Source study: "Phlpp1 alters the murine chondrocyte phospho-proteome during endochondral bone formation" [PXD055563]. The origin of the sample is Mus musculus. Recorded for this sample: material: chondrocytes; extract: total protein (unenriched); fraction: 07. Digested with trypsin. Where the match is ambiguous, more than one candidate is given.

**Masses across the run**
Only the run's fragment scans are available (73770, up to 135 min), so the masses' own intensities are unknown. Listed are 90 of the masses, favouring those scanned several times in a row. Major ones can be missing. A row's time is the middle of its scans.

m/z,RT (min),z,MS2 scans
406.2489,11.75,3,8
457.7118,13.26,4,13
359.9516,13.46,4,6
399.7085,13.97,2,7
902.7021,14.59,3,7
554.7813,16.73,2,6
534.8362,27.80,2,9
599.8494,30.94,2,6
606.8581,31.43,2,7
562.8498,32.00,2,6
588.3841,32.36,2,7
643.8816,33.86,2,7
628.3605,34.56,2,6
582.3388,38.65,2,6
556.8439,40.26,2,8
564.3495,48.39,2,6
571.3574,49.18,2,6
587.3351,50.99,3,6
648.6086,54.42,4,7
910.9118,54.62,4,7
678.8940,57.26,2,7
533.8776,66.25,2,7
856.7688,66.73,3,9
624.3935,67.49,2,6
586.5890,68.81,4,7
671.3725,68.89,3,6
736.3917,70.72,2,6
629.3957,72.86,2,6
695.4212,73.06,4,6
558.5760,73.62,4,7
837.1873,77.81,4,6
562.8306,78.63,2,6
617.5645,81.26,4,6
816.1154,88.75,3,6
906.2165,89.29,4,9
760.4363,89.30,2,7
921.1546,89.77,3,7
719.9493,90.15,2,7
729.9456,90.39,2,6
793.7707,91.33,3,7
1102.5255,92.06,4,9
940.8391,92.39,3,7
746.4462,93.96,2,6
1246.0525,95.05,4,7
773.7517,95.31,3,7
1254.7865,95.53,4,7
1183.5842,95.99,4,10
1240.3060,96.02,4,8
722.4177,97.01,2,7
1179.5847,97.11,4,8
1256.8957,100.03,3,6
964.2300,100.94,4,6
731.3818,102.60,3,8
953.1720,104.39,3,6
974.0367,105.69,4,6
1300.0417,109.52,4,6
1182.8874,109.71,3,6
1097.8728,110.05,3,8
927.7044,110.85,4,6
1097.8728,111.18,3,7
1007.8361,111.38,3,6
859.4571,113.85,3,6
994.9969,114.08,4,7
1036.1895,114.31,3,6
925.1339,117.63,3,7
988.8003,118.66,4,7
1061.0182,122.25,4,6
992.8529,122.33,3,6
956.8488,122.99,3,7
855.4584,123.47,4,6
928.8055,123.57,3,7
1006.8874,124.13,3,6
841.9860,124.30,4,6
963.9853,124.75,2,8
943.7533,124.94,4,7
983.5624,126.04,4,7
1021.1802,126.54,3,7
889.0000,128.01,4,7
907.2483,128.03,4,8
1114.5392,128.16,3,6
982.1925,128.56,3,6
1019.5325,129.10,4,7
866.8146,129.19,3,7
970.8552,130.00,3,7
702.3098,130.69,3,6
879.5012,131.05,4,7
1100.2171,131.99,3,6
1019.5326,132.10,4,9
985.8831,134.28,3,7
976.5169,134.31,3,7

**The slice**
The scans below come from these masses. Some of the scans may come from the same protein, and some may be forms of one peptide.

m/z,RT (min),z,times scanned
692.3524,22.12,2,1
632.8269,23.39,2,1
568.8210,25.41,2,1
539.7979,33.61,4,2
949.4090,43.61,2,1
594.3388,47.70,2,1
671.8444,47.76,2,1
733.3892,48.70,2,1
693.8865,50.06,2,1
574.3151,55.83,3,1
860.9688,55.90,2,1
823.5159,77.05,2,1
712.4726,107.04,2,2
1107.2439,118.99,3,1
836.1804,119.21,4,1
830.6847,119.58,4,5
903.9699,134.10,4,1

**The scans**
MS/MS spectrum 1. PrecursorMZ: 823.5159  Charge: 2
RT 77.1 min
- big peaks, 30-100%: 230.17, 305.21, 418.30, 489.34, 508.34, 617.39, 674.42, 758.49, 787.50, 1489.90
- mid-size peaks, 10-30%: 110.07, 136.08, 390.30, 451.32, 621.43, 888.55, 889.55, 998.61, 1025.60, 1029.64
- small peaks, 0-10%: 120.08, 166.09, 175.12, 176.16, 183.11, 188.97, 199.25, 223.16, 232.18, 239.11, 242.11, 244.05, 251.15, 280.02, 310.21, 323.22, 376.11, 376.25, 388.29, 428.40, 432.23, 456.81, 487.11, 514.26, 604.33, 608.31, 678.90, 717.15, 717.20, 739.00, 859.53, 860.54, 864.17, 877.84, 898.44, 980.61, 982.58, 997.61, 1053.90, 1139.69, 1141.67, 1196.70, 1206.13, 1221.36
Ranked matches:
  (+304.21)-LAQGLTHLGK(+304.21)	99%
Protein: 26S proteasome non-ATPase regulatory subunit 2 (Psmd2, Q8VDM4)
Annotation: 451.32 is y1 +K(+304.21), 508.34 is y2 +G, 621.43 is y3 +L, 758.49 is y4 +H, 859.53 is y5 +T, 1029.64 is y7 +GL, 418.30 is b1 +(+304.21)-L, 489.34 is b2 +A, 617.39 is b3 +Q, 674.42 is b4 +G, 787.50 is b5 +L, 888.55 is b6 +T, 1025.60 is b7 +H, 1139.69 is y8-H2O, 390.30 is a1, 997.61 is a7, 223.16 is internal HL-CO, 239.11 is internal TH, 251.15 is internal HL, 110.07 is immonium H, 305.21 is intact tag, 860.54 is y5 isotope

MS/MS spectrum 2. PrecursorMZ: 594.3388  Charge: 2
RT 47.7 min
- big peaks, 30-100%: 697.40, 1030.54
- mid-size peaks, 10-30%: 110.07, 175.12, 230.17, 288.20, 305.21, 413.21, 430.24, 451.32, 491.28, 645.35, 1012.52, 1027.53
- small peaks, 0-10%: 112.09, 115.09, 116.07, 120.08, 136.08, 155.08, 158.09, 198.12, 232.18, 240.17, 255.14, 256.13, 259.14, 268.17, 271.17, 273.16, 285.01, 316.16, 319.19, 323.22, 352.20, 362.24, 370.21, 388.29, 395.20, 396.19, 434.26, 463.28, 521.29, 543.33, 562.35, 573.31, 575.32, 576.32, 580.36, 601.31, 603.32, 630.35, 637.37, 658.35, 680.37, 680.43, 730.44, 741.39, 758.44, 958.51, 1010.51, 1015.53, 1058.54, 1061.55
Ranked matches:
  (+304.21)-GEPGIPGTR	99%
Protein: Collagen alpha-1(X) chain (Col10a1, Q05306)
Annotation: 175.12 is y1 +R, 430.24 is y4 +PGT, 543.33 is y5 +I, 697.40 is y7 +PG, 362.24 is b1 +(+304.21)-G, 491.28 is b2 +E, 645.35 is b4 +PG, 758.44 is b5 +I, 158.09 is y1-NH3, 259.14 is y2-NH3, 316.16 is y3-NH3, 413.21 is y4-NH3, 680.37 is y7-NH3, 463.28 is a2, 730.44 is a5, 256.13 is internal PGT, 268.17 is internal PGI, 112.09 is immonium R-NH3, 305.21 is intact tag

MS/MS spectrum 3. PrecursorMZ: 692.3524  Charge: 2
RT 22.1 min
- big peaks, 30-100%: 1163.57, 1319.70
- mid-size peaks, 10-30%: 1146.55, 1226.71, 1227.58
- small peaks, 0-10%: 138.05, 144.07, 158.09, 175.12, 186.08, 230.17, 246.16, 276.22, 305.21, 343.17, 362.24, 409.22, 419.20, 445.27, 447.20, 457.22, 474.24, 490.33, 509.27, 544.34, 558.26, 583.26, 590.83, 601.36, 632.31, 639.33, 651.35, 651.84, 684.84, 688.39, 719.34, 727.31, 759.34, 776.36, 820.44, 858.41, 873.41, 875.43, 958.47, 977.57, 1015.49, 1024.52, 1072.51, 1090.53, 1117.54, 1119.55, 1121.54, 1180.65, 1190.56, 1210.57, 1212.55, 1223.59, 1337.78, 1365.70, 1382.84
Ranked matches:
  (+304.21)-GM(+15.99)VGSGTNNAR	90%
Protein: 26S proteasome non-ATPase regulatory subunit 2 (Psmd2, Q8VDM4)
Annotation: 175.12 is y1 +R, 246.16 is y2 +A, 474.24 is y4 +NN, 632.31 is y6 +GT, 719.34 is y7 +S, 776.36 is y8 +G, 875.43 is y9 +V, 362.24 is b1 +(+304.21)-G, 509.27 is b2 +M(+15.99), 158.09 is y1-NH3, 343.17 is y3-NH3, 457.22 is y4-NH3, 558.26 is y5-NH3, 759.34 is y8-NH3, 858.41 is y9-NH3, 958.47 is y10-CH4SO, 445.27 is b2-CH4SO, 544.34 is b3-CH4SO, 601.36 is b4-CH4SO, 688.39 is b5-CH4SO, 305.21 is intact tag

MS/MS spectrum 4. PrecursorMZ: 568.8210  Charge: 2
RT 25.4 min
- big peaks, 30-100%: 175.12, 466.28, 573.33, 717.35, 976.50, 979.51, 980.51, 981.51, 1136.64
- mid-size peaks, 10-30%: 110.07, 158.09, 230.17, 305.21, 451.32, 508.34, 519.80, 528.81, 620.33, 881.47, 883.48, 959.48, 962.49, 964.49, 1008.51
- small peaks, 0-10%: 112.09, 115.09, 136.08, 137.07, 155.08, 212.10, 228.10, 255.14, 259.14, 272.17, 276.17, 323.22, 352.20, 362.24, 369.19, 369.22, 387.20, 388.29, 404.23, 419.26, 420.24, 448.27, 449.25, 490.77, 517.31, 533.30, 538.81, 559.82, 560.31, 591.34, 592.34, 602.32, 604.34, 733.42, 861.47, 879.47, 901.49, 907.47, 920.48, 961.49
Ranked matches:
  (+304.21)-NNSIQTR	99%
Protein: Syntaxin-16 (Stx16, Q8BVI5)
Annotation: 175.12 is y1 +R, 276.17 is y2 +T, 404.23 is y3 +Q, 517.31 is y4 +I, 604.34 is y5 +S, 419.26 is b1 +(+304.21)-N, 533.30 is b2 +N, 620.33 is b3 +S, 733.42 is b4 +I, 861.47 is b5 +Q, 158.09 is y1-NH3, 259.14 is y2-NH3, 387.20 is y3-NH3, 602.32 is b3-H2O, 592.34 is a3, 559.82 is prec-H2O++, 560.31 is prec-NH3++, 1136.64 is prec, 112.09 is immonium R-NH3, 305.21 is intact tag

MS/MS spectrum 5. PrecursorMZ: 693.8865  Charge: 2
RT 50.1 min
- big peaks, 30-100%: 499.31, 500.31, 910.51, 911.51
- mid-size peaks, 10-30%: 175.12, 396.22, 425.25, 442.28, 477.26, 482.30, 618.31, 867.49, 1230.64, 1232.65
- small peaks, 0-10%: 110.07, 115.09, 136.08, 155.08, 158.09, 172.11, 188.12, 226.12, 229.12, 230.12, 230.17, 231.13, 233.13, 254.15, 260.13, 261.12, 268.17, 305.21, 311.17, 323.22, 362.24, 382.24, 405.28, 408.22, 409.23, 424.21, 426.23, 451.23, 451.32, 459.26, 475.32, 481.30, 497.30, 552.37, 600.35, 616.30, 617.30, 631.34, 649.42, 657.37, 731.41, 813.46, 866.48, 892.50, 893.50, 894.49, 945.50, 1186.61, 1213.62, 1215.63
Ranked matches:
  (+304.21)-GDPGVGGTPGLR	99%
Protein: Collagen alpha-1(X) chain (Col10a1, Q05306)
Annotation: 175.12 is y1 +R, 442.28 is y4 +PGL, 600.35 is y6 +GT, 657.37 is y7 +G, 813.46 is y9 +GV, 910.51 is y10 +P, 362.24 is b1 +(+304.21)-G, 477.26 is b2 +D, 631.34 is b4 +PG, 945.50 is b8, 158.09 is y1-NH3, 425.25 is y4-NH3, 892.50 is y10-H2O, 459.26 is b2-H2O, 254.15 is internal PGV, 268.17 is internal PGL, 311.17 is internal PGVG, 305.21 is intact tag

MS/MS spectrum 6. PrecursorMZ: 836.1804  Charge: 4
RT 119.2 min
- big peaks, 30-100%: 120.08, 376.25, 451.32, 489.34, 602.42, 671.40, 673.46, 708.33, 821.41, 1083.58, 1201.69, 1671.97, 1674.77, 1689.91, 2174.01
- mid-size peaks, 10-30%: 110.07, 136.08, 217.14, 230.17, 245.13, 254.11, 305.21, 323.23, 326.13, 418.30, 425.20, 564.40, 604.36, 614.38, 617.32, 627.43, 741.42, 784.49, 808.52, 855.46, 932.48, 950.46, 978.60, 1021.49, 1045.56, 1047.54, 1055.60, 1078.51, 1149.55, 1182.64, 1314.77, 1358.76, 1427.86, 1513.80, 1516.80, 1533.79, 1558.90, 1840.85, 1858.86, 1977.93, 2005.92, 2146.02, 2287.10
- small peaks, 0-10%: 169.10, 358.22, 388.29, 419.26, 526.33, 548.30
Ranked matches:
  (+304.21)-NEC(+57.02)LEAGALFQDPSFPALPSSLGYK(+304.21), carrying a sodium ion in place of a proton (+21.982 Da) at an undetermined site	90%
Protein: Calpain-2 catalytic subunit (Capn2, O08529)
Annotation: 451.32 is y1 +K(+304.21), 614.38 is y2 +Y, 671.40 is y3 +G, 784.49 is y4 +L, 1055.60 is y7 +PSS, 419.26 is b1 +(+304.21)-N, 548.30 is b2 +E, 708.33 is b3 +C(+57.02), 821.41 is b4 +L, 950.46 is b5 +E, 1021.49 is b6 +A, 1078.51 is b7 +G, 1149.55 is b8 +A, 1674.77 is b12, 1858.86 is b14 +PS, 2005.92 is b15 +F, 2174.01 is b17 +PA, 2287.10 is b18 +L, 1840.85 is b14-H2O, 1977.93 is a15, 2146.02 is a17, 120.08 is immonium F, 136.08 is immonium Y, 305.21 is intact tag

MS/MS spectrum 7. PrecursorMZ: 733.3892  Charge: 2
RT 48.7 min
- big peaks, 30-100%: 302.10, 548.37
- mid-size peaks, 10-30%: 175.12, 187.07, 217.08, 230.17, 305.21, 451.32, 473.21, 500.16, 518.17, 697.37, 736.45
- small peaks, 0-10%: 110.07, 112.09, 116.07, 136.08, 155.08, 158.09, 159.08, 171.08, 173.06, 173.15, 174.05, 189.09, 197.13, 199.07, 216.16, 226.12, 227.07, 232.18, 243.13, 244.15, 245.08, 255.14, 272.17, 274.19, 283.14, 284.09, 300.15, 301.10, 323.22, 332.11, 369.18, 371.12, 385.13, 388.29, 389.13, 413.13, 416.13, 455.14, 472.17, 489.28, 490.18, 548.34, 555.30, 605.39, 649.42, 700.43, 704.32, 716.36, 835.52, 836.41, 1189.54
Ranked matches:
  SEDGEIVSTPK(+304.21)	99%
Protein: Nuclear pore complex protein Nup160 (Nup160, Q9Z0W3)
Annotation: 451.32 is y1 +K(+304.21), 548.37 is y2 +P, 649.42 is y3 +T, 736.45 is y4 +S, 835.52 is y5 +V, 217.08 is b2 +SE, 332.11 is b3 +D, 389.13 is b4 +G, 518.17 is b5 +E, 199.07 is b2-H2O, 371.12 is b4-H2O, 500.16 is b5-H2O, 189.09 is a2, 490.18 is a5, 284.09 is internal EDG-H2O, 300.15 is internal GEI, 302.10 is internal EDG, 305.21 is intact tag

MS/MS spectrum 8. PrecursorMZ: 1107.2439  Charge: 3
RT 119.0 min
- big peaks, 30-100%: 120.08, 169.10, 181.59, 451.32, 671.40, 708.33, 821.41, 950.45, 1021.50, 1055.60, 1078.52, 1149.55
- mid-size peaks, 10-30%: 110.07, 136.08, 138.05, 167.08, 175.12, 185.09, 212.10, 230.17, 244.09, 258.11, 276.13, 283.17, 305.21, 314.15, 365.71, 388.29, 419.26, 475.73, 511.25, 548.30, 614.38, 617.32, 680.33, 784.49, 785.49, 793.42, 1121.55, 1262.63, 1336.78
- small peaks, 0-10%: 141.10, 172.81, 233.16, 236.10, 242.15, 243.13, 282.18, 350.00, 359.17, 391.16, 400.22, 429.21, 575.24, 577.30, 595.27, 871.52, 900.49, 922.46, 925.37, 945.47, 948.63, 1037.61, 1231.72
Compared with scan 6, the neutral mass is about 21.98 Da lighter. Recurring here: scan 6's b6, b7, b8, y1, y2, y3, y4 and y7.
Ranked matches:
  (+304.21)-NEC(+57.02)LEAGALFQDPSFPALPSSLGYK(+304.21)	99%
Protein: Calpain-2 catalytic subunit (Capn2, O08529)
Annotation: 451.32 is y1 +K(+304.21), 614.38 is y2 +Y, 671.40 is y3 +G, 784.49 is y4 +L, 871.52 is y5 +S, 1055.60 is y7 +PS, 1336.78 is y10 +PAL, 419.26 is b1 +(+304.21)-N, 548.30 is b2 +E, 708.33 is b3 +C(+57.02), 821.41 is b4 +L, 950.45 is b5 +E, 1021.50 is b6 +A, 1078.52 is b7 +G, 1149.55 is b8 +A, 1262.63 is b9 +L, 680.33 is a3, 793.42 is a4, 1121.55 is a8, 141.10 is internal PA-CO, 167.08 is internal PS-H2O, 169.10 is internal PA, 185.09 is internal PS, 242.15 is internal GAL, 243.13 is internal LE, 244.09 is internal QD, 258.11 is internal EAG, 276.13 is internal FQ, 282.18 is internal PAL, 391.16 is internal FQD, 429.21 is internal PSFP, 120.08 is immonium F, 136.08 is immonium Y, 305.21 is intact tag, 785.49 is y4 isotope

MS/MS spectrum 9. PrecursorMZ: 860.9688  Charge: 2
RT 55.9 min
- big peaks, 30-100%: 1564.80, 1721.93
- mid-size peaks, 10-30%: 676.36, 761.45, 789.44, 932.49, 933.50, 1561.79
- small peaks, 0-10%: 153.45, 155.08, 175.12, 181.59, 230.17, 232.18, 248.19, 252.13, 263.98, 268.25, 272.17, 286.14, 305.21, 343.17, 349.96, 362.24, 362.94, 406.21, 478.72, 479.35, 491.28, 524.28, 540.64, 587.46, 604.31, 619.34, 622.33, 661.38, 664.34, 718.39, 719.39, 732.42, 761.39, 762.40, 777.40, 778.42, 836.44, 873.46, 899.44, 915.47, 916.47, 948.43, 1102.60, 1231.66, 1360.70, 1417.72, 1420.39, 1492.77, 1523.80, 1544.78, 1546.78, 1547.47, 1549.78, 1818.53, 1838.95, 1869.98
Ranked matches:
  (+304.21)-GEQGIPGPPGPTGPR	99%
Protein: Collagen alpha-1(X) chain (Col10a1, Q05306)
Annotation: 175.12 is y1 +R, 272.17 is y2 +P, 778.42 is y8, 932.49 is y10 +PG, 1102.60 is y12 +GI, 362.24 is b1 +(+304.21)-G, 491.28 is b2 +E, 619.34 is b3 +Q, 676.36 is b4 +G, 789.44 is b5 +I, 664.34 is y7-NH3, 761.39 is y8-NH3, 915.47 is y10-NH3, 761.45 is a5, 252.13 is internal PGP, 406.21 is internal PGPPG, 305.21 is intact tag

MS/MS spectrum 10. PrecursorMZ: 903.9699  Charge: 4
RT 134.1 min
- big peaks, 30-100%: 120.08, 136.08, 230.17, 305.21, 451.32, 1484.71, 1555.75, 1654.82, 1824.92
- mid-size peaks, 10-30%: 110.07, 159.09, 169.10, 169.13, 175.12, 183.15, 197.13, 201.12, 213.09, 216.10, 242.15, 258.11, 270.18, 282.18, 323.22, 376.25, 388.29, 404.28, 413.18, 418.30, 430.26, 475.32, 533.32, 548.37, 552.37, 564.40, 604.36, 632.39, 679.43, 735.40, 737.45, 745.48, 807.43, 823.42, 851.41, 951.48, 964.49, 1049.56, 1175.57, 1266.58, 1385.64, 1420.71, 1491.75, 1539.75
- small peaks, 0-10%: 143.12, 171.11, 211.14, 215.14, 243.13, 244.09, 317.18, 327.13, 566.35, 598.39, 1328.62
Ranked matches: no peptide assigned

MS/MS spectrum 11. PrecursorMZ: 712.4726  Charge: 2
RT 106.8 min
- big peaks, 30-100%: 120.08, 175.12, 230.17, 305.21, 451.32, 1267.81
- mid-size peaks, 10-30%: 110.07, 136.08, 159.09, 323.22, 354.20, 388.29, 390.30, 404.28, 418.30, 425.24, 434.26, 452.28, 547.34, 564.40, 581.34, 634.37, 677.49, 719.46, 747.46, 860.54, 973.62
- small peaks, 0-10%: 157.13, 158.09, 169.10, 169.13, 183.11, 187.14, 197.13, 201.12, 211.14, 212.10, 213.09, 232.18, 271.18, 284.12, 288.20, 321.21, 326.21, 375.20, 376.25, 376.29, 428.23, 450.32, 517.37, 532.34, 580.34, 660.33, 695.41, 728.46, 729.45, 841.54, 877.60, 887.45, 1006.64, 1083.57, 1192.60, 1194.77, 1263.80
Ranked matches:
  (+304.21)-LESLILK(+304.21)	98%
Protein: FAST kinase domain-containing protein 5, mitochondrial (Fastkd5, Q7TMV3)
Annotation: 451.32 is y1 +K(+304.21), 564.40 is y2 +L, 677.49 is y3 +I, 877.60 is y5 +SL, 1006.64 is y6 +E, 418.30 is b1 +(+304.21)-L, 547.34 is b2 +E, 634.37 is b3 +S, 747.46 is b4 +L, 860.54 is b5 +I, 973.62 is b6 +L, 729.45 is b4-H2O, 390.30 is a1, 719.46 is a4, 305.21 is intact tag

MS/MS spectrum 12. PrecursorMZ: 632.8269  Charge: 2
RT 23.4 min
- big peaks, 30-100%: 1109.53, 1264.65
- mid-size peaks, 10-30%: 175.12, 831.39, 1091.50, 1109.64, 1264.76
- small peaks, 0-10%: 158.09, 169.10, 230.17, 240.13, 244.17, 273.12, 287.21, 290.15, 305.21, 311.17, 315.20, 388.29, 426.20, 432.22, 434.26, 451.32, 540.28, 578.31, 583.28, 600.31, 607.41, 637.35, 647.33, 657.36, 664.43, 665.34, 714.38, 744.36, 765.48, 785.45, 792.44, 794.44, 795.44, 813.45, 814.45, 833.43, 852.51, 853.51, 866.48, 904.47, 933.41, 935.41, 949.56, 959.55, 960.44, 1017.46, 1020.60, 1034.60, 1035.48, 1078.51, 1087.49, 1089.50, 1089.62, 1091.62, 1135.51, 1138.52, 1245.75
Ranked matches:
  (+304.21)-ESGSPAAADR	99%
Protein: Methionine-R-sulfoxide reductase B3, mitochondrial (Msrb3, Q8BU85)
Annotation: 175.12 is y1 +R, 290.15 is y2 +D, 432.22 is y4 +AA, 600.31 is y6 +PA, 744.36 is y8 +GS, 831.39 is y9 +S, 434.26 is b1 +(+304.21)-E, 578.31 is b3 +SG, 665.34 is b4 +S, 833.43 is b6 +PA, 904.47 is b7 +A, 158.09 is y1-NH3, 273.12 is y2-NH3, 583.28 is y6-NH3, 647.33 is b4-H2O, 637.35 is a4, 1264.65 is prec, 305.21 is intact tag

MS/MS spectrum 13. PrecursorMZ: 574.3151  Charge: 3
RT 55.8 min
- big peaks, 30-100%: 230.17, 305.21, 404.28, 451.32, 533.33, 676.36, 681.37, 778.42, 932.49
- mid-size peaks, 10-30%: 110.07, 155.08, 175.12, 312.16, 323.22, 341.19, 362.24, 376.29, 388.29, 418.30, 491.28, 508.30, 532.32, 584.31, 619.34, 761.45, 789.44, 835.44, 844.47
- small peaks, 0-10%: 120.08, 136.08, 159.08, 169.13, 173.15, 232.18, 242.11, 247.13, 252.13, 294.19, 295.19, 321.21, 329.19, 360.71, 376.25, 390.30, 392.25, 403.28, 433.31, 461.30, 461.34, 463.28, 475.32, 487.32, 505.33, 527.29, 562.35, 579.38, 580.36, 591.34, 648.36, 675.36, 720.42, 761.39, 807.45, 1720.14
The same neutral mass as scan 9, at another charge and at about the same time. Recurring here: that scan's b1, b2, b3, b4, b5, y1, y8 and y10.
Ranked matches:
  (+304.21)-GEQGIPGPPGPTGPR	99%
Protein: Collagen alpha-1(X) chain (Col10a1, Q05306)
Annotation: 175.12 is y1 +R, 329.19 is y3 +GP, 527.29 is y5 +PT, 584.31 is y6 +G, 681.37 is y7 +P, 341.19 is y7++, 778.42 is y8 +P, 835.44 is y9 +G, 932.49 is y10 +P, 362.24 is b1 +(+304.21)-G, 491.28 is b2 +E, 619.34 is b3 +Q, 676.36 is b4 +G, 789.44 is b5 +I, 761.39 is y8-NH3, 463.28 is a2, 591.34 is a3, 648.36 is a4, 761.45 is a5, 155.08 is internal PG, 159.08 is internal TG, 252.13 is internal PGP, 305.21 is intact tag

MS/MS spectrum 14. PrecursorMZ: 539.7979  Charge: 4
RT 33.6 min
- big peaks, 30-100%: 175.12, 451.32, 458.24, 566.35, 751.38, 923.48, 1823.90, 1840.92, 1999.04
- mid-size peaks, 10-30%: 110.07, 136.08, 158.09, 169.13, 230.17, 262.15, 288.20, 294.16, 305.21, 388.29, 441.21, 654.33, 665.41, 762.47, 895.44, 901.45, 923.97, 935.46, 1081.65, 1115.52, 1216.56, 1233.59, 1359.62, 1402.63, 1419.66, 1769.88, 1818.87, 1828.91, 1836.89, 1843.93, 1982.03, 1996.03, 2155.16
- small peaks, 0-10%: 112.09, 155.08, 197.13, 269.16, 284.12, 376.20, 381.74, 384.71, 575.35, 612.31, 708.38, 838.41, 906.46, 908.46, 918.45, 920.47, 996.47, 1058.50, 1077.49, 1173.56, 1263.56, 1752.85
Ranked matches:
  (+304.21)-K(+304.21)GETGYGSPGRPGER	90%
Protein: Collagen alpha-1(X) chain (Col10a1, Q05306)
Annotation: 175.12 is y1 +R, 458.24 is y4 +PGE, 384.71 is y7++ +PGR, 1233.59 is y12, 1419.66 is y14 +GE, 1081.65 is b5, 158.09 is y1-NH3, 441.21 is y4-NH3, 654.33 is y6-NH3, 751.38 is y7-NH3, 376.20 is y7-NH3++, 838.41 is y8-NH3, 895.44 is y9-NH3, 1058.50 is y10-NH3, 1115.52 is y11-NH3, 1216.56 is y12-NH3, 1402.63 is y14-NH3, 284.12 is internal PGE, 112.09 is immonium R-NH3, 136.08 is immonium Y, 305.21 is intact tag

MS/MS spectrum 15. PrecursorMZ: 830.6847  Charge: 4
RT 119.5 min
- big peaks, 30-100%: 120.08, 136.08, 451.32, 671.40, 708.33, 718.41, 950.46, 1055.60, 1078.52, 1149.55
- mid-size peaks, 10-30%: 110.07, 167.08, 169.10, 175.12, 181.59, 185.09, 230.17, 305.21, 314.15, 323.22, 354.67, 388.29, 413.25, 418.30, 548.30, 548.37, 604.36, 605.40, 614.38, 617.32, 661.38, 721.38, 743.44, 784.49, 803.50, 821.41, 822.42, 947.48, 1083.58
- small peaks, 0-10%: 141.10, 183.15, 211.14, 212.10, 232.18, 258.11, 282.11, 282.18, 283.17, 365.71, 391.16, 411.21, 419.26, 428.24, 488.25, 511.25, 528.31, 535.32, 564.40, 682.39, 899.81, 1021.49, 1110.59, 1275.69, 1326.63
Same neutral mass as scan 8, at another charge. Recurring here: that scan's b6, b7, b8, y1, y2, y3, y4 and y7.
Ranked matches:
  (+304.21)-NEC(+57.02)LEAGALFQDPSFPALPSSLGYK(+304.21)	99%
Protein: Calpain-2 catalytic subunit (Capn2, O08529)
Annotation: 451.32 is y1 +K(+304.21), 614.38 is y2 +Y, 671.40 is y3 +G, 784.49 is y4 +L, 1055.60 is y7 +PSS, 528.31 is y7++, 419.26 is b1 +(+304.21)-N, 548.30 is b2 +E, 708.33 is b3 +C(+57.02), 821.41 is b4 +L, 950.46 is b5 +E, 1021.49 is b6 +A, 1078.52 is b7 +G, 1149.55 is b8 +A, 141.10 is internal PA-CO, 167.08 is internal PS-H2O, 169.10 is internal PA, 183.15 is internal LP-CO, 185.09 is internal PS, 211.14 is internal LP, 258.11 is internal EAG, 282.18 is internal PAL, 391.16 is internal FQD, 120.08 is immonium F, 136.08 is immonium Y, 305.21 is intact tag

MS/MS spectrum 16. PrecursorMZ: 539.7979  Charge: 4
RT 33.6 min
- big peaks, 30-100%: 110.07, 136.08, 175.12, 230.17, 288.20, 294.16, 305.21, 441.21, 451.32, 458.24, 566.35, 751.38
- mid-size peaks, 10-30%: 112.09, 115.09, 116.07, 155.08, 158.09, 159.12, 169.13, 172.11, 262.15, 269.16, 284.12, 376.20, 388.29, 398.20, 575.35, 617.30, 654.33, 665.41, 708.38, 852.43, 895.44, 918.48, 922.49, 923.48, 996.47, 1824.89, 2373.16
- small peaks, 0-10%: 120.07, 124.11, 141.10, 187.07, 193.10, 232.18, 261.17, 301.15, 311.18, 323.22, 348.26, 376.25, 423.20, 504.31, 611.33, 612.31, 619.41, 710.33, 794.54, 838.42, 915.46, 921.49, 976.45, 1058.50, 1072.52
Ranked matches:
  (+304.21)-K(+304.21)GETGYGSPGRPGER	90%
Protein: Collagen alpha-1(X) chain (Col10a1, Q05306)
Annotation: 175.12 is y1 +R, 458.24 is y4 +PGE, 617.30 is y12++, 710.33 is y14++ +GE, 794.54 is b2 +(+304.21)-K(+304.21)G, 158.09 is y1-NH3, 441.21 is y4-NH3, 654.33 is y6-NH3, 751.38 is y7-NH3, 376.20 is y7-NH3++, 838.42 is y8-NH3, 895.44 is y9-NH3, 1058.50 is y10-NH3, 504.31 is b4-NH3++, 284.12 is internal PGE, 311.18 is internal PGR, 112.09 is immonium R-NH3, 136.08 is immonium Y, 305.21 is intact tag

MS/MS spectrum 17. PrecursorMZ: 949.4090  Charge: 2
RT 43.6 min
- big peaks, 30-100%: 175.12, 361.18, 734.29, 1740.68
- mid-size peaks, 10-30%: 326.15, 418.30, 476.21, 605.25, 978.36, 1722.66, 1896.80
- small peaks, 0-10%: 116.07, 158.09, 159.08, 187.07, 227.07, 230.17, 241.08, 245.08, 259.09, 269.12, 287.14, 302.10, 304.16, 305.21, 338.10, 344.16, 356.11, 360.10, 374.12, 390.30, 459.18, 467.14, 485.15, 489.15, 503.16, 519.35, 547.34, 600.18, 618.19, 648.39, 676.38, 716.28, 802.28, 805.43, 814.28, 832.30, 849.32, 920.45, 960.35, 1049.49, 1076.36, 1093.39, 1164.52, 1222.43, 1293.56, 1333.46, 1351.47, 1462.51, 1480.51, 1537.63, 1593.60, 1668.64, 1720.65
Ranked matches:
  (+304.21)-LEEEDEDEEDGER	99%
Protein: Calpain-2 catalytic subunit (Capn2, O08529)
Annotation: 175.12 is y1 +R, 304.16 is y2 +E, 361.18 is y3 +G, 476.21 is y4 +D, 605.25 is y5 +E, 734.29 is y6 +E, 849.32 is y7 +D, 978.36 is y8 +E, 1093.39 is y9 +D, 1222.43 is y10 +E, 1351.47 is y11 +E, 1480.51 is y12 +E, 418.30 is b1 +(+304.21)-L, 547.34 is b2 +E, 676.38 is b3 +E, 805.43 is b4 +E, 920.45 is b5 +D, 1049.49 is b6 +E, 1164.52 is b7 +D, 1293.56 is b8 +E, 1537.63 is b10 +ED, 158.09 is y1-NH3, 287.14 is y2-NH3, 344.16 is y3-NH3, 459.18 is y4-NH3, 716.28 is y6-H2O, 832.30 is y7-NH3, 960.35 is y8-H2O, 1076.36 is y9-NH3, 1333.46 is y11-H2O, 1462.51 is y12-H2O, 390.30 is a1, 519.35 is a2, 648.39 is a3, 159.08 is internal GE-CO, 187.07 is internal GE, 227.07 is internal ED-H2O, 241.08 is internal EE-H2O, 245.08 is internal ED, 259.09 is internal EE, 302.10 is internal EDG, 356.11 is internal EED-H2O, 360.10 is internal DED, 374.12 is internal EED, 489.15 is internal EDED, 503.16 is internal EEED, 305.21 is intact tag

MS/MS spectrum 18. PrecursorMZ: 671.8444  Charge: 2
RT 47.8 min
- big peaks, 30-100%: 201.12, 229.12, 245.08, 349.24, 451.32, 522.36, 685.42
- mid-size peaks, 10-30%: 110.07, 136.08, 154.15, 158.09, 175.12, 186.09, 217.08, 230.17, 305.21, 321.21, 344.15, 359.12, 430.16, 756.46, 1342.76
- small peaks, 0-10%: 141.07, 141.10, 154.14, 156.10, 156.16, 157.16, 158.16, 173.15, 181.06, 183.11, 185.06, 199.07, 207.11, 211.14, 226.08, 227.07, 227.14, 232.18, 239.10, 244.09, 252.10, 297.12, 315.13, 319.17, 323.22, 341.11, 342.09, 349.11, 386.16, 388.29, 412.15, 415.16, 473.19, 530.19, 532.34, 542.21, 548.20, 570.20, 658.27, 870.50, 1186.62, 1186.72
Ranked matches:
  DIDENAYAK(+304.21)	99%
Protein: 26S proteasome non-ATPase regulatory subunit 2 (Psmd2, Q8VDM4)
Annotation: 451.32 is y1 +K(+304.21), 522.36 is y2 +A, 685.42 is y3 +Y, 756.46 is y4 +A, 870.50 is y5 +N, 229.12 is b2 +DI, 344.15 is b3 +D, 473.19 is b4 +E, 658.27 is b6 +NA, 570.20 is b5-NH3, 201.12 is a2, 158.09 is internal NA-CO, 186.09 is internal NA, 217.08 is internal DE-CO, 226.08 is internal EN-H2O, 227.07 is internal DE-H2O, 244.09 is internal EN, 245.08 is internal DE, 297.12 is internal ENA-H2O, 315.13 is internal ENA, 341.11 is internal DEN-H2O, 359.12 is internal DEN, 430.16 is internal DENA, 136.08 is immonium Y, 305.21 is intact tag

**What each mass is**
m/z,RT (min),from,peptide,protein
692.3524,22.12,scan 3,(+304.21)-GM(+15.99)VGSGTNNAR,Psmd2
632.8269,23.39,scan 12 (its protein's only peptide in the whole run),(+304.21)-ESGSPAAADR,Msrb3 (rests on one peptide)
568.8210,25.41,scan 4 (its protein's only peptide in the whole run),(+304.21)-NNSIQTR,Stx16 (rests on one peptide)
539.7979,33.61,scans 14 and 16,(+304.21)-K(+304.21)GETGYGSPGRPGER,Col10a1
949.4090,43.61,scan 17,(+304.21)-LEEEDEDEEDGER,Capn2
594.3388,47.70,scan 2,(+304.21)-GEPGIPGTR,Col10a1
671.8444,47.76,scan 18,DIDENAYAK(+304.21),Psmd2
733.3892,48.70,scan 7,SEDGEIVSTPK(+304.21),Nup160
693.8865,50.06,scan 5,(+304.21)-GDPGVGGTPGLR,Col10a1
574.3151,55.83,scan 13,(+304.21)-GEQGIPGPPGPTGPR,Col10a1
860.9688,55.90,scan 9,(+304.21)-GEQGIPGPPGPTGPR,Col10a1
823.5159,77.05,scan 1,(+304.21)-LAQGLTHLGK(+304.21),Psmd2
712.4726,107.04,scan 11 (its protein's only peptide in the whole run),(+304.21)-LESLILK(+304.21),Fastkd5 (rests on one peptide)
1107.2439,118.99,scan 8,(+304.21)-NEC(+57.02)LEAGALFQDPSFPALPSSLGYK(+304.21),Capn2
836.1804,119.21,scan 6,(+304.21)-NEC(+57.02)LEAGALFQDPSFPALPSSLGYK(+304.21) + a sodium ion in place of a proton (+21.982 Da) (site open),Capn2
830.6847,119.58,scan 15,(+304.21)-NEC(+57.02)LEAGALFQDPSFPALPSSLGYK(+304.21),Capn2
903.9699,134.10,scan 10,unknown,-

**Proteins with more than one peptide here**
- Scans 1, 3 and 18: 3 peptides of 26S proteasome non-ATPase regulatory subunit 2 (Psmd2, Q8VDM4). These scans cover residues 220-228, 730-740 and 764-773 of its 908 residues.
- Scans 2, 5, 9, 13, 14 and 16: 4 peptides of Collagen alpha-1(X) chain (Col10a1, Q05306). These scans cover residues 57-71, 188-202, 410-421 and 443-451 of its 680 residues.
- Scans 6, 8, 15 and 17: 2 peptides of Calpain-2 catalytic subunit (Capn2, O08529). These scans cover residues 37-61 and 391-403 of its 700 residues.